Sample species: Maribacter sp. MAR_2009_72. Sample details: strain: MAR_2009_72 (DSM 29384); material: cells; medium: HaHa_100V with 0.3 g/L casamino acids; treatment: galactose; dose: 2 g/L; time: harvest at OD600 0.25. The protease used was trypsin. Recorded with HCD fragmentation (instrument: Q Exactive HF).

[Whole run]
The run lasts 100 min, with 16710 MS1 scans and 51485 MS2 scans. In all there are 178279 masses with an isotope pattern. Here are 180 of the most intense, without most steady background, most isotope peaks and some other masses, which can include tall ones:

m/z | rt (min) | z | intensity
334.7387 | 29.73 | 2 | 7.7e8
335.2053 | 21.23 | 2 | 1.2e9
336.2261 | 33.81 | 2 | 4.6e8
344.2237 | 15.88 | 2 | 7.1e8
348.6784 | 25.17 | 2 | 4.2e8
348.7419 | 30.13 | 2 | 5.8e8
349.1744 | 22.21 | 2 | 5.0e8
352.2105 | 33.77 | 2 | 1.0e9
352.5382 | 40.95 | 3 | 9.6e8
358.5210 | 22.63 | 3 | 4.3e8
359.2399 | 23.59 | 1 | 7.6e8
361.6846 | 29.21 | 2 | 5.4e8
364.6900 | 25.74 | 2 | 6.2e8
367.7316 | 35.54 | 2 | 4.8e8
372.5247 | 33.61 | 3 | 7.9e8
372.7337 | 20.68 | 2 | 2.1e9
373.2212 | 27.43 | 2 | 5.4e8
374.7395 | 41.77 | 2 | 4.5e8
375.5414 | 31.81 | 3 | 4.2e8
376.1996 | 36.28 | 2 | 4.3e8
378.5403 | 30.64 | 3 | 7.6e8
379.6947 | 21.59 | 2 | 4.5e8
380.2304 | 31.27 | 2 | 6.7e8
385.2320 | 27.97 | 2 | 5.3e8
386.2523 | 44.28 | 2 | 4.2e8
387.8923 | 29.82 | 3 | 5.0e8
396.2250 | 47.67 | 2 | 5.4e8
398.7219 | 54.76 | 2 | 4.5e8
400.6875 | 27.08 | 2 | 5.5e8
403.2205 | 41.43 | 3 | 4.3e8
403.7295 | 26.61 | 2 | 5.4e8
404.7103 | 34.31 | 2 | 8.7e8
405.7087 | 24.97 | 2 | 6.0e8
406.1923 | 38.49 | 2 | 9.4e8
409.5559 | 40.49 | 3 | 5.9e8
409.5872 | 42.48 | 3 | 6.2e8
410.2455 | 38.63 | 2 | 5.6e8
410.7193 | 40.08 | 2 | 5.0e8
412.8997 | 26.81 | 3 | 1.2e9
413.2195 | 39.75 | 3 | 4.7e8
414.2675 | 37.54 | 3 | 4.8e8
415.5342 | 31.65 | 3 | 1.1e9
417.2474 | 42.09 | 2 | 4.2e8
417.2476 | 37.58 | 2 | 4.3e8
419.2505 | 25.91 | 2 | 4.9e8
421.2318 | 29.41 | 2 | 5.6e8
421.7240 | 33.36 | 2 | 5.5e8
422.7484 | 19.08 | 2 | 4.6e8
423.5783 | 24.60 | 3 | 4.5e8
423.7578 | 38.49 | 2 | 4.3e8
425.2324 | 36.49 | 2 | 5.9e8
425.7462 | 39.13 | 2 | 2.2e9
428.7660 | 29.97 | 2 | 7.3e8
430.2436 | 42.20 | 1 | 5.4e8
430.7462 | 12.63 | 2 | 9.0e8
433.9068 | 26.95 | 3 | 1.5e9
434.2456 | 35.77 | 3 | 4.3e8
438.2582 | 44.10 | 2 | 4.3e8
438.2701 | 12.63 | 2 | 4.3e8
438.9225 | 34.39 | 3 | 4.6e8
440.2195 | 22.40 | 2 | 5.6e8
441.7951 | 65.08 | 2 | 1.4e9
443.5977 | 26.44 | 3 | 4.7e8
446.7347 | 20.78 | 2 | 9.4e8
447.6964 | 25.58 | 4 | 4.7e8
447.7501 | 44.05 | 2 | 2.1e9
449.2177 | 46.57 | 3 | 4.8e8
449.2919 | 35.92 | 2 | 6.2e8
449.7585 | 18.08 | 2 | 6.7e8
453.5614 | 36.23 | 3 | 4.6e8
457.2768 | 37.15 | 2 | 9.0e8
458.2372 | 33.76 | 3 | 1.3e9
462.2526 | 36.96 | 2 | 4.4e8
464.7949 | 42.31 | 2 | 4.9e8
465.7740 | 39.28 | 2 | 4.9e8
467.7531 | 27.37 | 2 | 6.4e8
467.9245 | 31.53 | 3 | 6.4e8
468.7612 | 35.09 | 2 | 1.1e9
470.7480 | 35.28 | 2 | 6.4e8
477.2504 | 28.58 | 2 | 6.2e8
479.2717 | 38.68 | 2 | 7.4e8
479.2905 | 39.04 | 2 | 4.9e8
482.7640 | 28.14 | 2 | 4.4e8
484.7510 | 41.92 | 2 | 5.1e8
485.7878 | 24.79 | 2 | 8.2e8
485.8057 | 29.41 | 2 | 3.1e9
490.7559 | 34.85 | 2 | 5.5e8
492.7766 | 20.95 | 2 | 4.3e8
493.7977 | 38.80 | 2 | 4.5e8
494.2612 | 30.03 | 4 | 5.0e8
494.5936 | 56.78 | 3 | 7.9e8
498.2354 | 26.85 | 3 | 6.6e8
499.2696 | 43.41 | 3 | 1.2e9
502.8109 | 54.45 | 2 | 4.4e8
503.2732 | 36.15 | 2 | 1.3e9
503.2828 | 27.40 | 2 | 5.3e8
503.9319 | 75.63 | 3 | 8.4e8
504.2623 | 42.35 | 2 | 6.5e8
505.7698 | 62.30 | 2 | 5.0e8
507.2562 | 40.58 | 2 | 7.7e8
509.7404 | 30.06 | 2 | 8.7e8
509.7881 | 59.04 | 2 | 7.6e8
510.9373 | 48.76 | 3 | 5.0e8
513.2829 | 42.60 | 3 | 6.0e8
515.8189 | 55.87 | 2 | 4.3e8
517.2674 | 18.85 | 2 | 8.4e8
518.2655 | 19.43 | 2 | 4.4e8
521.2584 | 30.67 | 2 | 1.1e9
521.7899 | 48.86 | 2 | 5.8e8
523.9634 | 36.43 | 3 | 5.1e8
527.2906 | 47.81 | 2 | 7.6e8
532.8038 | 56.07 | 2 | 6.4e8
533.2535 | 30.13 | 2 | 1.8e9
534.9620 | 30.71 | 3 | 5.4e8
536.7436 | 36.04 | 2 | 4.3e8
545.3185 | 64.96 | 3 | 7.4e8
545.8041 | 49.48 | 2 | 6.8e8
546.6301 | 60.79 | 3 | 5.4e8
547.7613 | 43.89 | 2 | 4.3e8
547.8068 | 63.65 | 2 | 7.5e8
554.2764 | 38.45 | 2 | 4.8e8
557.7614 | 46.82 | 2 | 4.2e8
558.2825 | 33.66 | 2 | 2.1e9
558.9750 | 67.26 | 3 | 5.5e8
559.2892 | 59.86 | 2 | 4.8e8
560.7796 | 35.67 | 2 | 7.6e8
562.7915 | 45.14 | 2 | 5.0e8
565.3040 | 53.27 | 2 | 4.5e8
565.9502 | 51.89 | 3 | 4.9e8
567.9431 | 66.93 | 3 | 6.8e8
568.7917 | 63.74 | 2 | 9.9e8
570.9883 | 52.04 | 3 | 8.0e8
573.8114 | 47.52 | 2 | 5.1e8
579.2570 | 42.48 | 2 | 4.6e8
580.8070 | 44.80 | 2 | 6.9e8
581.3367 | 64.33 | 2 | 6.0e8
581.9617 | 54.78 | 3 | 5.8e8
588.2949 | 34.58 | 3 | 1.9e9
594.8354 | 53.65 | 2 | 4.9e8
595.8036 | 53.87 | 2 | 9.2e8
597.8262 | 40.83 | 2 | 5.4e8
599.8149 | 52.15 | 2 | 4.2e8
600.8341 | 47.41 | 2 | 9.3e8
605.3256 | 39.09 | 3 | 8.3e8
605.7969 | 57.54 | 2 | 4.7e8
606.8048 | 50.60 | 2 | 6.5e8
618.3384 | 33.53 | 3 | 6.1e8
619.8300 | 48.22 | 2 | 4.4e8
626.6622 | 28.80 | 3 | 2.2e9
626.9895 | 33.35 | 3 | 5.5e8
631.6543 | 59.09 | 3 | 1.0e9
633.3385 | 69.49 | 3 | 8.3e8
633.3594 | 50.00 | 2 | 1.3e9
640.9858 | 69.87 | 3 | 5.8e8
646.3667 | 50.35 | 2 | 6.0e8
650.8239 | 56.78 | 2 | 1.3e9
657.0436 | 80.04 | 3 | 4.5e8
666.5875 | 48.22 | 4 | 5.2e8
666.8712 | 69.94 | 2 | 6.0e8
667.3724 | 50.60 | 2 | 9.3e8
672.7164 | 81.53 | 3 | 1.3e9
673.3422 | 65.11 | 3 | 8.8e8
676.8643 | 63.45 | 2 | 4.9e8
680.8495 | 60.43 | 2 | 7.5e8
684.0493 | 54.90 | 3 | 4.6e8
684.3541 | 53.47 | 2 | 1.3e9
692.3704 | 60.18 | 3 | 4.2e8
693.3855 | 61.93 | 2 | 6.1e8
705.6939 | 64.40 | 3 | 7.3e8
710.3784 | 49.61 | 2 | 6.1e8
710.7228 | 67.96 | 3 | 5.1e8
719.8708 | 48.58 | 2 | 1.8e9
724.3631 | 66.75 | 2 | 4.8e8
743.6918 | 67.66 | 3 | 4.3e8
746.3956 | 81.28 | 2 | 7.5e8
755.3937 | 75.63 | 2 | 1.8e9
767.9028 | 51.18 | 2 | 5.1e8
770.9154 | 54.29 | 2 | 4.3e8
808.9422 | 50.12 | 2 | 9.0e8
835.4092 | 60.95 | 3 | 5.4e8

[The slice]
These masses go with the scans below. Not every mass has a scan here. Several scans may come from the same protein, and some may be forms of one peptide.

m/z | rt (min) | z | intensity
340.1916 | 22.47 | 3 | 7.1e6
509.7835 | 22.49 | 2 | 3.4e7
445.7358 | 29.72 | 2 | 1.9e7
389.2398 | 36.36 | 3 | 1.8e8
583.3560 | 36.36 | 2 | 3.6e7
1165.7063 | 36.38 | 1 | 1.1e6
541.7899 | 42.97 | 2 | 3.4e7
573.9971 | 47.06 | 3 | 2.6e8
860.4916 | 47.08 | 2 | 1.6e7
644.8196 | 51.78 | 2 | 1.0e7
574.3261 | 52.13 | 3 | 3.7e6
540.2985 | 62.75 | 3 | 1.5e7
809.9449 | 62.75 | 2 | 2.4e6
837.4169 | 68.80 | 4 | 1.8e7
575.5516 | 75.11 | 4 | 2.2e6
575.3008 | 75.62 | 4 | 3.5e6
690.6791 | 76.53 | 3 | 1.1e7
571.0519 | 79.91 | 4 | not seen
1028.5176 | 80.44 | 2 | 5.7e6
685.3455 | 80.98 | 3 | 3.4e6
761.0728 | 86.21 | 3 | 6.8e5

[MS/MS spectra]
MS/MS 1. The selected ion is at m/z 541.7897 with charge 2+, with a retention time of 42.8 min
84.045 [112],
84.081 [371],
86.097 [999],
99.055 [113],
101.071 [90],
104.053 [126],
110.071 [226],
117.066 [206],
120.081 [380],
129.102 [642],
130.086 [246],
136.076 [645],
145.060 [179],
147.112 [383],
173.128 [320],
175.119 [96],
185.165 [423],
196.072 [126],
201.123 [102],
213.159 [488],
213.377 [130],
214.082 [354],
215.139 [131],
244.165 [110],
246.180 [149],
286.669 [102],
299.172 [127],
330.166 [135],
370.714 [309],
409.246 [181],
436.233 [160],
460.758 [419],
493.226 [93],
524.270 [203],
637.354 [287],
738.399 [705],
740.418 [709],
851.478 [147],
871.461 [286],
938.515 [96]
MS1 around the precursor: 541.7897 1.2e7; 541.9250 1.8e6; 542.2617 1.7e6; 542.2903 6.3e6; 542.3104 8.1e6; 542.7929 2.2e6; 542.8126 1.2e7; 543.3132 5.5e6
Proposed sequence: GSSLTLDYVK
Est. probability: 0.99
Other candidates: -
Peak annotations:
imm. L/I 86.097
y6 738.399
imm. Y 136.076
y1-18 129.102
y8-18^2 460.758
y1 147.112
imm. K-17 84.081
b3-18 214.082
internal-SL-28 173.128
y5 637.354
y1-17 130.086
a2 117.066
y4 524.270
y3 409.246
b2 145.060
y2 246.180
y7 851.478
internal-TLD 330.166
internal-LT 215.139
internal-SL 201.123
y8 938.515
internal-TLDY 493.226

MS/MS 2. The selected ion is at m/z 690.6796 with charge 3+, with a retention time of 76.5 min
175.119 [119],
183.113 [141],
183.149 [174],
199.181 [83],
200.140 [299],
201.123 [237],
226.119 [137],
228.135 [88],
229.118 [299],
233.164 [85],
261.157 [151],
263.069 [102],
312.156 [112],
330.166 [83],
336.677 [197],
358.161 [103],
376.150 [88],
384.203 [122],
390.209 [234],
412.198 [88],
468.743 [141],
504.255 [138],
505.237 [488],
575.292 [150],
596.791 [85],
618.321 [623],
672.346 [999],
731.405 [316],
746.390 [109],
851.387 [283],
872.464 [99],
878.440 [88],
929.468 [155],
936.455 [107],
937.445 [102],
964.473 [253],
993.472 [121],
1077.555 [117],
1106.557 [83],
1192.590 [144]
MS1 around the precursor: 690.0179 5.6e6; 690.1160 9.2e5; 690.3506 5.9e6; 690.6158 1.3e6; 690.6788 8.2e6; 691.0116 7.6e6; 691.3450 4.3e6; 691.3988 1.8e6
Proposed sequence: LDEIDHQILDM(ox)LIDNTR
Est. probability: 0.99
Other candidates: -
Peak annotations:
y5 618.321
y4 505.237
y6 731.405
b2 229.118
b7 851.387
b8 964.473
a2 201.123
y3 390.209
y8-64 929.468
b10 1192.590
y8 993.472
y1 175.119
b9 1077.555
b3 358.161
internal-DM(ox) 263.069
y7 878.440
b10^2 596.791
a3 330.166
y9 1106.557

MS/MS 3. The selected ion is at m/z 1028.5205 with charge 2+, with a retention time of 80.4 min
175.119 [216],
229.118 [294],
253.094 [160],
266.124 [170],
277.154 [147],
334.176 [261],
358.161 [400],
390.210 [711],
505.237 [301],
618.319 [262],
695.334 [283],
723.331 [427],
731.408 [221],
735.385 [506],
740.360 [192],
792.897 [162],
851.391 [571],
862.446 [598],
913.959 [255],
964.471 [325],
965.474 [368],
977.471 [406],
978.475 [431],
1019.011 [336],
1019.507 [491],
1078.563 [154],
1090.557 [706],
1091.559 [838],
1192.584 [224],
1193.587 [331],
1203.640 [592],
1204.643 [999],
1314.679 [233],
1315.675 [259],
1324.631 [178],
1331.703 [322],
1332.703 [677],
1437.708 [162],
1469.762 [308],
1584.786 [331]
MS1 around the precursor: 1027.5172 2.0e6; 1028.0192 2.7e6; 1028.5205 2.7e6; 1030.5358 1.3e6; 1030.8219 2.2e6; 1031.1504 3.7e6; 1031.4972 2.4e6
Proposed sequence: LDEIDHQILDMLIDNTR as its M+2 isotope
Est. probability: 0.99
Other candidates: -
Peak annotations:
y10 isotope 1204.643
y9 isotope 1091.559
y3 390.210
y9 1090.557
y11 isotope 1332.703
y7 862.446
y10 1203.640
b7 851.391
precursor-17^2 isotope 1019.507
y8 isotope 978.475
b6 723.331
y8 977.471
b3 358.161
b8 isotope 965.474
precursor-17^2 1019.011
b10 isotope 1193.587
b8 964.471
y11 1331.703
y4 505.237
b2 229.118
a6 695.334
y5 618.319
y11-17 isotope 1315.675
y11-17 1314.679
b10 1192.584
y6 731.408
y1 175.119
internal-HQ 266.124
internal-DH 253.094

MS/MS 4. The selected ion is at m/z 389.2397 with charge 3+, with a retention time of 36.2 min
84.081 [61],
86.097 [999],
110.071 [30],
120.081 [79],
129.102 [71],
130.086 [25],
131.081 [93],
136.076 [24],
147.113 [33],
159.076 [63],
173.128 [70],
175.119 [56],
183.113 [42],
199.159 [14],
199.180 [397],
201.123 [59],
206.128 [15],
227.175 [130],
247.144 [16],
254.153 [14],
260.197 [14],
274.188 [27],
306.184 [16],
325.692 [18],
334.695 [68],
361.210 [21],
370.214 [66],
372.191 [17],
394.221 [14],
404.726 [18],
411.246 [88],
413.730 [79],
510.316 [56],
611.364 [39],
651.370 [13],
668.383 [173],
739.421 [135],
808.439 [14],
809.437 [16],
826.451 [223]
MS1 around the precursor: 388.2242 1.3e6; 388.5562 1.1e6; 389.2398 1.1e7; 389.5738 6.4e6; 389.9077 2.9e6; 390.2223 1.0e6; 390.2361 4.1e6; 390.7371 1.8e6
Proposed sequence: LLISAGTVHVR
Est. probability: 0.99
Other candidates: -
Peak annotations:
imm. L/I 86.097
a2 199.180
y8 826.451
y6 668.383
y7 739.421
b2 227.175
internal-SA-28 131.081
y3 411.246
y8^2 413.730
internal-IS-28 173.128
y6^2 334.695
y7^2 370.214
internal-SA 159.076
internal-IS 201.123
y4 510.316
y1 175.119
internal-IS-18 183.113
y5 611.364
imm. H 110.071
y2 274.188
y7-18^2 361.210
y6-18^2 325.692
y8-18^2 404.726
y5^2 306.184
y4-17^2 247.144
y3^2 206.128
y3-17 394.221
y8-18 808.439

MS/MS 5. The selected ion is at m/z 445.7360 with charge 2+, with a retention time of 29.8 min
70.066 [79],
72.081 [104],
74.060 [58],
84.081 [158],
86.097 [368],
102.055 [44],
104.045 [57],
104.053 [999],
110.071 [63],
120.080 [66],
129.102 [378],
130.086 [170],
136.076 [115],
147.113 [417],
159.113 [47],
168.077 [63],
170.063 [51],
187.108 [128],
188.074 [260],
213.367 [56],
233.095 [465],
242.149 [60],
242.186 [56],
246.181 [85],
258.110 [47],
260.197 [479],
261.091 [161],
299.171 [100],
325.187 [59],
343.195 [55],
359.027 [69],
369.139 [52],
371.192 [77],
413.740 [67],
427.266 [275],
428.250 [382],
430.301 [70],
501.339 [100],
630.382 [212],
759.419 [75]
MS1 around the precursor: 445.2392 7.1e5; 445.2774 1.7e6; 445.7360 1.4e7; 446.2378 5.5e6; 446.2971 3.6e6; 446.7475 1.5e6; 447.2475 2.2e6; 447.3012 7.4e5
Proposed sequence: MEEAGIIK
Est. probability: 0.99
Other candidates: -
Peak annotations:
imm. M 104.053
y2 260.197
a2 233.095
y1 147.113
y1-18 129.102
imm. L/I 86.097
y6 630.382
y1-17 130.086
b2 261.091
imm. K-17 84.081
y5 501.339
internal-EAGI 371.192
y7 759.419
y4 430.301
internal-AGI 242.149
y2-18 242.186
internal-EAG 258.110
imm. E 102.055

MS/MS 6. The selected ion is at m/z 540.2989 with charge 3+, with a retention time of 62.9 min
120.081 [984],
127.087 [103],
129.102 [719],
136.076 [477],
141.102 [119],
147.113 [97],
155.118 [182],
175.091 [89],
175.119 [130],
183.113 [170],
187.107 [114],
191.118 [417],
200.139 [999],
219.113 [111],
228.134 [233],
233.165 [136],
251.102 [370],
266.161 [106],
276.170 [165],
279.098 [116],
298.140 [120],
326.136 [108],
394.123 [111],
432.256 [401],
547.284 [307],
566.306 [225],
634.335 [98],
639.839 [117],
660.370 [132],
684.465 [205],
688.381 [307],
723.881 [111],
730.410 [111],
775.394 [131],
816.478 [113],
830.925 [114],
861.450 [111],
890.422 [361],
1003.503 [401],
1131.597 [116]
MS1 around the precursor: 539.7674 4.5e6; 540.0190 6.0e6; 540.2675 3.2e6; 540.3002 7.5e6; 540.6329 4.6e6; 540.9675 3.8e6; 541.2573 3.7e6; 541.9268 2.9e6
Proposed sequence: NIIFKIDDIDGISR
Est. probability: 0.99
Other candidates: -
Peak annotations:
a2 200.139
imm. F 120.081
y4 432.256
y9 1003.503
y8 890.422
y5 547.284
b2 228.134
y10^2 566.306
internal-FK 276.170
y6 660.370
y7 775.394
y1 175.119
y11^2 639.839
y10 1131.597

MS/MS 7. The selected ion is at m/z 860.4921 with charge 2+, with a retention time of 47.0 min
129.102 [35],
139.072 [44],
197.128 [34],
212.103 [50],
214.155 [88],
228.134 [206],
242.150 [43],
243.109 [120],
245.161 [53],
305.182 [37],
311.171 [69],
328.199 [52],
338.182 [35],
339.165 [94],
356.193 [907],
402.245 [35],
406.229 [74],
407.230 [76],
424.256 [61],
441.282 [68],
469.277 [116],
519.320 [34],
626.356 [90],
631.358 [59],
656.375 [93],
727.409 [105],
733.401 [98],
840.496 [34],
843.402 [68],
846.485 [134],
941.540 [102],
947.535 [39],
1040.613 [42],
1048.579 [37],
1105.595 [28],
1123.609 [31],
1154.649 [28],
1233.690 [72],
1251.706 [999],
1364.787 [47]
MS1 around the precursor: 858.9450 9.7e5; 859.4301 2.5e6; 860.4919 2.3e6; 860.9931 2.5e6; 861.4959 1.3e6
Proposed sequence: LNQIPNVTIAHITTGK
Est. probability: 0.99
Other candidates: -
Peak annotations:
y12 1251.706
b3 356.193
b2 228.134
internal-NQ 243.109
b4 469.277
y7 727.409
y9 941.540
b3-17 339.165
y6 656.375
y12^2 626.356
internal-QI-28 214.155
y4 406.229
y12-18 1233.690
internal-PNV 311.171
a4 441.282
internal-IPNV 424.256
a3 328.199
internal-PN 212.103
y13 1364.787
internal-QI 242.150
y10 1040.613
y3 305.182
y1-18 129.102
b3-18 338.182
y8 840.496
y11 1154.649

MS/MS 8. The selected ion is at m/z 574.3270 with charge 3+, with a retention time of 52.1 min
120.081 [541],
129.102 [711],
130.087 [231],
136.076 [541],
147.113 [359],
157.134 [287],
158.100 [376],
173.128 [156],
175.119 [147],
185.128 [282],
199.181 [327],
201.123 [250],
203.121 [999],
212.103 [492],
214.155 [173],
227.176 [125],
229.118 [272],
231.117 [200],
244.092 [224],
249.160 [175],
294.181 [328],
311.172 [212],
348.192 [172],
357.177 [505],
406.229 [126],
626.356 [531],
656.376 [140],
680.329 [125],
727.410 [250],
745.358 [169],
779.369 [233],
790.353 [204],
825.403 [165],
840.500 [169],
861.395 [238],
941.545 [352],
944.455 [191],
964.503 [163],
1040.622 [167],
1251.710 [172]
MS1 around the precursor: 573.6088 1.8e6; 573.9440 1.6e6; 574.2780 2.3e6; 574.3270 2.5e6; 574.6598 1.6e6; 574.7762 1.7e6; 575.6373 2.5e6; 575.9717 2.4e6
Relative to scan 7, the neutral mass is about 0.99 Da heavier. Shared peaks include that scan's y4, y6, y7, y8, y9, y10, y12 and y12^2. Moved by the same mass: scan 7's b2 to 229.118, b3 to 357.177.
Proposed sequence: LN(deam)QIPNVTIAHITTGK
Est. probability: 0.90
Other candidates: -
Peak annotations:
y1-18 129.102
y12^2 626.356
b3 357.177
y1 147.113
y9 941.545
b2 229.118
y7 727.410
a2 201.123
y1-17 130.087
internal-PNV 311.172
y12 1251.710
y8 840.500
y10 1040.622
y6 656.376
y4 406.229

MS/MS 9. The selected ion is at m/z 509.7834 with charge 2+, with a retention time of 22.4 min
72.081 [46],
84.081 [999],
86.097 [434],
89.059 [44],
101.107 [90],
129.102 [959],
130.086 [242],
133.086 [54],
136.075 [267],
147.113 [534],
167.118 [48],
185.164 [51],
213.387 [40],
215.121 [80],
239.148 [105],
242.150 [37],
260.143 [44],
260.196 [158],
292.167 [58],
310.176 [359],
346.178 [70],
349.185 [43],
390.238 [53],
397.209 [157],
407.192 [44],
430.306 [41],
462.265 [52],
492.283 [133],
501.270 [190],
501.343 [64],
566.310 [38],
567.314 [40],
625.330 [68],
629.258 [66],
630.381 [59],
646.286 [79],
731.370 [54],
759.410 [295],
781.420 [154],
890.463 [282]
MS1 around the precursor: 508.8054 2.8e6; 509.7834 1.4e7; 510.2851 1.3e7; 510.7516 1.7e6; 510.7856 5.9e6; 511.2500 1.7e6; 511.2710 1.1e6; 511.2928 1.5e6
Relative to scan 5, this peptide measures about 128.09 Da heavier. Shared peaks include that scan's y1, y2, y4, y5 and y6.
Proposed sequence: KMEEAGIIK
Est. probability: 0.99
Other candidates: -
Peak annotations:
imm. K-17 84.081
y1-18 129.102
y1 147.113
imm. L/I 86.097
y8 890.463
y1-17 130.086
precursor-17^2 501.270
y2 260.196
a1 101.107
b6 646.286
b6-17 629.258
y5 501.343
y6 630.381
b2 260.143
y4 430.306
internal-AGI 242.150

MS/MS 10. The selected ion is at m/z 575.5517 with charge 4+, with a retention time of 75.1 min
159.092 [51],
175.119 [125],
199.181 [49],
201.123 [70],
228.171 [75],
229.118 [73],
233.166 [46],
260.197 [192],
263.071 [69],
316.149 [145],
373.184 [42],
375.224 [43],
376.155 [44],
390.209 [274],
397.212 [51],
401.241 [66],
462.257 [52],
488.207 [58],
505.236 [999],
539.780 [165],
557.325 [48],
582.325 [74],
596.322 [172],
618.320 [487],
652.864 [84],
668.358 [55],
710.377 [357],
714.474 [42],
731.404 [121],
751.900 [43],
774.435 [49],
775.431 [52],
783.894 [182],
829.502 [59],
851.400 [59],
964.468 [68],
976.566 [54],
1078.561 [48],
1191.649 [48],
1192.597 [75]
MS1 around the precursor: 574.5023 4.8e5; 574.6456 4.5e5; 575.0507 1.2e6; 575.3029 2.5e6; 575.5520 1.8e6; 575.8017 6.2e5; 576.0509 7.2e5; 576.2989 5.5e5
Proposed sequence: VKLDEIDHQILDM(ox)LIDNTR as its M+2 isotope
Est. probability: 0.99
Other candidates: -
Peak annotations:
y4 505.236
y5 618.320
b12^2 710.377
y3 390.209
b13^2 783.894
b10^2 596.322
b9^2 539.780
y1 175.119
y6 731.404
b11^2 652.864
b2 228.171
internal-LD 229.118
internal-LD-28 201.123
internal-DM(ox) 263.071
y4-17 488.207
b9 1078.561
internal-LDM(ox) 376.155
y3-17 373.184

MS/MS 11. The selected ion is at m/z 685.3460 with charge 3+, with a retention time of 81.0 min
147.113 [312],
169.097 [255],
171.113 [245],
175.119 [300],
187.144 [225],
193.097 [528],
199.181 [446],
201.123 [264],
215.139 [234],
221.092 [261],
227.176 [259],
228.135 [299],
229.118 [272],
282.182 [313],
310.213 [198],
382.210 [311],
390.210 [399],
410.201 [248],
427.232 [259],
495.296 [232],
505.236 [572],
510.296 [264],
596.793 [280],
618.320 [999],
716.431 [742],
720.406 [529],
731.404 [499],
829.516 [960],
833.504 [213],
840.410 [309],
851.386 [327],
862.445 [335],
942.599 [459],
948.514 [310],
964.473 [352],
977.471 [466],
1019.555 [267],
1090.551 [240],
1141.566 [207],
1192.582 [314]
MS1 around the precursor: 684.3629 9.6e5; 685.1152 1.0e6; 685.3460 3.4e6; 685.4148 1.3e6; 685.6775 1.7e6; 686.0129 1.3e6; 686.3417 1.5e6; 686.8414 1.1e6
Compared with scan 2, the neutral mass is about 16.00 Da lighter. The peaks in common include scan 2's b8, b10, b10^2, y1, y3, y4, y5 and y6. Moved by the same mass: that scan's y7 to 862.445, y8 to 977.471, y9 to 1090.551.
Proposed sequence: LDEIDHQILDMLIDNTR
Est. probability: 0.99
Other candidates: -
Peak annotations:
y5 618.320
y4 505.236
y6 731.404
y8 977.471
internal-IL-28 199.181
y3 390.210
b8 964.473
y7 862.445
b7 851.386
b10 1192.582
y1 175.119
b10^2 596.793
b2 229.118
a2 201.123
internal-IL 227.176
y9 1090.551

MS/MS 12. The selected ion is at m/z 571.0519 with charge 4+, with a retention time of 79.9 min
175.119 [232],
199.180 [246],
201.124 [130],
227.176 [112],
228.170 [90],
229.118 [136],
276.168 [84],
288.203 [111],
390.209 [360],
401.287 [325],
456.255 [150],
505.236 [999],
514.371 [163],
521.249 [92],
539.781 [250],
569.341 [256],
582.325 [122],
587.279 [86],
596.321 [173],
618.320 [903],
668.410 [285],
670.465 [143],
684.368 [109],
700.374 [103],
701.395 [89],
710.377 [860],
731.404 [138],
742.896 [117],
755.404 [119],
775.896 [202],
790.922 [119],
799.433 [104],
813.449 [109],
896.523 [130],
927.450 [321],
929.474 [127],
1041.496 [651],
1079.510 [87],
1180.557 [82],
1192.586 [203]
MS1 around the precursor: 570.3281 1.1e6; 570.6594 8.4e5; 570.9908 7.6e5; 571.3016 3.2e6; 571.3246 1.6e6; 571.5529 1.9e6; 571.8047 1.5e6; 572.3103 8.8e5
Compared with scan 11, this peptide measures about 227.16 Da heavier. Recurring here: scan 11's y1, y3, y4, y5 and y6. Shifted by that mass, divided by the ion's charge: that scan's b10^2 to 710.377 (b12^2 here).
Proposed sequence: VKLDEIDHQILDMLIDNTR
Est. probability: 0.99
Other candidates: -
Peak annotations:
y4 505.236
y5 618.320
b12^2 710.377
y3 390.209
b9^2 539.781
y1 175.119
b13^2 775.896
b10^2 596.321
y6 731.404
internal-LD 229.118
internal-LD-28 201.124
b2 228.170
y2 276.168
Likely also present: ILDRGEAGDNVGILLR (3+, m/z 570.99): b2 227.176, y2 288.203, y3 401.287, y4 514.371, y6 670.465, b6 684.368, b7 755.404, b9 927.450, b10 1041.496

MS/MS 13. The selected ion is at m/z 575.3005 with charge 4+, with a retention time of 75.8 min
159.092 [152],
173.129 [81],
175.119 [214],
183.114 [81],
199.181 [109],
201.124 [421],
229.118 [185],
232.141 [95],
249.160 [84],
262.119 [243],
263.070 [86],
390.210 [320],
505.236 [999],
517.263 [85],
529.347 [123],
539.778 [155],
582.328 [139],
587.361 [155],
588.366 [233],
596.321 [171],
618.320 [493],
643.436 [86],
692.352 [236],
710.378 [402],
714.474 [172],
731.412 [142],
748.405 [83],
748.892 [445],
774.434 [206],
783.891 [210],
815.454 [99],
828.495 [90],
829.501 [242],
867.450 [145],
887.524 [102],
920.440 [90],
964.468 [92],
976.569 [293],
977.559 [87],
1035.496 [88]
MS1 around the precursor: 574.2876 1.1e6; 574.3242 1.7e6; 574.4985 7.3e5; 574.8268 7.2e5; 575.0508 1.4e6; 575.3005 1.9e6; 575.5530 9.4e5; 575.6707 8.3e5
Proposed sequence: VKLDEIDHQILDM(ox)LIDNTR as its M+1 isotope
Est. probability: 0.99
Other candidates: -
Peak annotations:
y4 505.236
y5 618.320
internal-LD-28 201.124
b12^2 710.378
y3 390.210
y1 175.119
b13^2 783.891
internal-LD 229.118
b10^2 596.321
b9^2 539.778
internal-DM(ox) 263.070

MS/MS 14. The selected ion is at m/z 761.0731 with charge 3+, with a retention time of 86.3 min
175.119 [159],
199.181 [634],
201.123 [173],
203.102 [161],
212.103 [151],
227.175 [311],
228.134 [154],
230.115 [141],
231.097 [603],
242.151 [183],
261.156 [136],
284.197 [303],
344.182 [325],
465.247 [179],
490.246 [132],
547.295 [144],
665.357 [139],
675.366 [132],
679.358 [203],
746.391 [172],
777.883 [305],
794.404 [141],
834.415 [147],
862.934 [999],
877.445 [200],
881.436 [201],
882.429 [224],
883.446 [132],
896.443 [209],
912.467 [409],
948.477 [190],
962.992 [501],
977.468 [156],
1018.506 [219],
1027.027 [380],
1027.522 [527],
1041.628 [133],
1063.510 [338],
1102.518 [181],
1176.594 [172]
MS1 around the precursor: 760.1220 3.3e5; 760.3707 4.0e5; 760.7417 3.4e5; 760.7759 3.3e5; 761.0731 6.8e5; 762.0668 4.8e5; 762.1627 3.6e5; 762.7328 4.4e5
Proposed sequence: VKLDEIDHQILDMLIDNTR
Est. probability: 0.60
Other candidates: -
Peak annotations:
y17^2 1027.522
y17-18^2 1018.506
y1 175.119
y8 977.468

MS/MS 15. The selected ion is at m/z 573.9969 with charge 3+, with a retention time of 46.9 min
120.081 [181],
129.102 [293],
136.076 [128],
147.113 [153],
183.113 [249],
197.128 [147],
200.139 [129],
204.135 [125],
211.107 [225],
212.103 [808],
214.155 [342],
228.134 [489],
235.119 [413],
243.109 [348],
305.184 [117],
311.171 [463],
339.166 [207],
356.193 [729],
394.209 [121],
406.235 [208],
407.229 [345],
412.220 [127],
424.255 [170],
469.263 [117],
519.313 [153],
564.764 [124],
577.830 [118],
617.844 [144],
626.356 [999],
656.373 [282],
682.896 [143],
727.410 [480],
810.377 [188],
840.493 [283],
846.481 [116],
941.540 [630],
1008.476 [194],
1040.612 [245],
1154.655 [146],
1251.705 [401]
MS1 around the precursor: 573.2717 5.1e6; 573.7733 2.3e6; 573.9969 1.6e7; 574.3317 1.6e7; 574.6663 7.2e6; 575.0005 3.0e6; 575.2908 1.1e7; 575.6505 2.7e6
The same neutral mass as scan 7, in a different charge state and at about the same time. Shared peaks include that scan's y6, y7, y8, y9, y10, y11, y12 and y12^2.
Proposed sequence: LNQIPNVTIAHITTGK
Est. probability: 0.99
Other candidates: -
Peak annotations:
y12^2 626.356
internal-PN 212.103
b3 356.193
y9 941.540
b2 228.134
y7 727.410
internal-PNV 311.171
y12 1251.705
internal-NQ 243.109
y1-18 129.102
y8 840.493
y6 656.373
y10 1040.612
b2-17 211.107
b3-17 339.166
internal-IPNV 424.255
y5 519.313
y1 147.113
y11 1154.655
y12-17^2 617.844
y13^2 682.896
a2 200.139
internal-PNVT 412.220
y2 204.135
y11^2 577.830
y3 305.184

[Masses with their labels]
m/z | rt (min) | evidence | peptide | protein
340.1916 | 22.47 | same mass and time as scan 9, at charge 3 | KMEEAGIIK | Lrp/AsnC family transcriptional regulator, regulator for asnA, asnC and gidA (A0A1H4RRN3)
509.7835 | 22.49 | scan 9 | KMEEAGIIK | Lrp/AsnC family transcriptional regulator, regulator for asnA, asnC and gidA (A0A1H4RRN3)
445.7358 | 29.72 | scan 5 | MEEAGIIK | Lrp/AsnC family transcriptional regulator, regulator for asnA, asnC and gidA (A0A1H4RRN3)
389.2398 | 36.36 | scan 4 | LLISAGTVHVR | Lrp/AsnC family transcriptional regulator, regulator for asnA, asnC and gidA (A0A1H4RRN3)
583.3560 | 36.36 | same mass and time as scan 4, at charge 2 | LLISAGTVHVR | Lrp/AsnC family transcriptional regulator, regulator for asnA, asnC and gidA (A0A1H4RRN3)
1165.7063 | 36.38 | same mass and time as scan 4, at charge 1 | LLISAGTVHVR | Lrp/AsnC family transcriptional regulator, regulator for asnA, asnC and gidA (A0A1H4RRN3)
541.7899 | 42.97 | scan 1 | GSSLTLDYVK | Lrp/AsnC family transcriptional regulator, regulator for asnA, asnC and gidA (A0A1H4RRN3)
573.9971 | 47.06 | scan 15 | LNQIPNVTIAHITTGK | Lrp/AsnC family transcriptional regulator, regulator for asnA, asnC and gidA (A0A1H4RRN3)
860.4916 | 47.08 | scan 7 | LNQIPNVTIAHITTGK | Lrp/AsnC family transcriptional regulator, regulator for asnA, asnC and gidA (A0A1H4RRN3)
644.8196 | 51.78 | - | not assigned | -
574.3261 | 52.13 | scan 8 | LN(deam)QIPNVTIAHITTGK | Lrp/AsnC family transcriptional regulator, regulator for asnA, asnC and gidA (A0A1H4RRN3)
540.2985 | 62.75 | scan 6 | NIIFKIDDIDGISR | Lrp/AsnC family transcriptional regulator, regulator for asnA, asnC and gidA (A0A1H4RRN3)
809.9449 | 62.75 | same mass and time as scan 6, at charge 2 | NIIFKIDDIDGISR | Lrp/AsnC family transcriptional regulator, regulator for asnA, asnC and gidA (A0A1H4RRN3)
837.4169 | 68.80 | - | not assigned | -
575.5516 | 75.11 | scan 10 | VKLDEIDHQILDM(ox)LIDNTR as its M+2 isotope | Lrp/AsnC family transcriptional regulator, regulator for asnA, asnC and gidA (A0A1H4RRN3)
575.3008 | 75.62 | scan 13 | VKLDEIDHQILDM(ox)LIDNTR as its M+1 isotope | Lrp/AsnC family transcriptional regulator, regulator for asnA, asnC and gidA (A0A1H4RRN3)
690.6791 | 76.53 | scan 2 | LDEIDHQILDM(ox)LIDNTR | Lrp/AsnC family transcriptional regulator, regulator for asnA, asnC and gidA (A0A1H4RRN3)
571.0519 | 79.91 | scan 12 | VKLDEIDHQILDMLIDNTR | Lrp/AsnC family transcriptional regulator, regulator for asnA, asnC and gidA (A0A1H4RRN3)
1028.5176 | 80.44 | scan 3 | LDEIDHQILDMLIDNTR as its M+2 isotope | Lrp/AsnC family transcriptional regulator, regulator for asnA, asnC and gidA (A0A1H4RRN3)
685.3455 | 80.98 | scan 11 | LDEIDHQILDMLIDNTR | Lrp/AsnC family transcriptional regulator, regulator for asnA, asnC and gidA (A0A1H4RRN3)
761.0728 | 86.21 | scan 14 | VKLDEIDHQILDMLIDNTR (uncertain) | Lrp/AsnC family transcriptional regulator, regulator for asnA, asnC and gidA (A0A1H4RRN3), if the peptide is right

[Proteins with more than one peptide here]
- Scans 1, 2, 3, 4, 5, 6, 7, 8, 9, 10, 11, 12, 13 and 15: 8 peptides of Lrp/AsnC family transcriptional regulator, regulator for asnA, asnC and gidA (SAMN05192540_2944, A0A1H4RRN3, Maribacter dokdonensis). These scans cover residues 4-22, 32-42, 45-63, 89-104 and 121-134 of its 159 residues. Scan 14 may belong here too.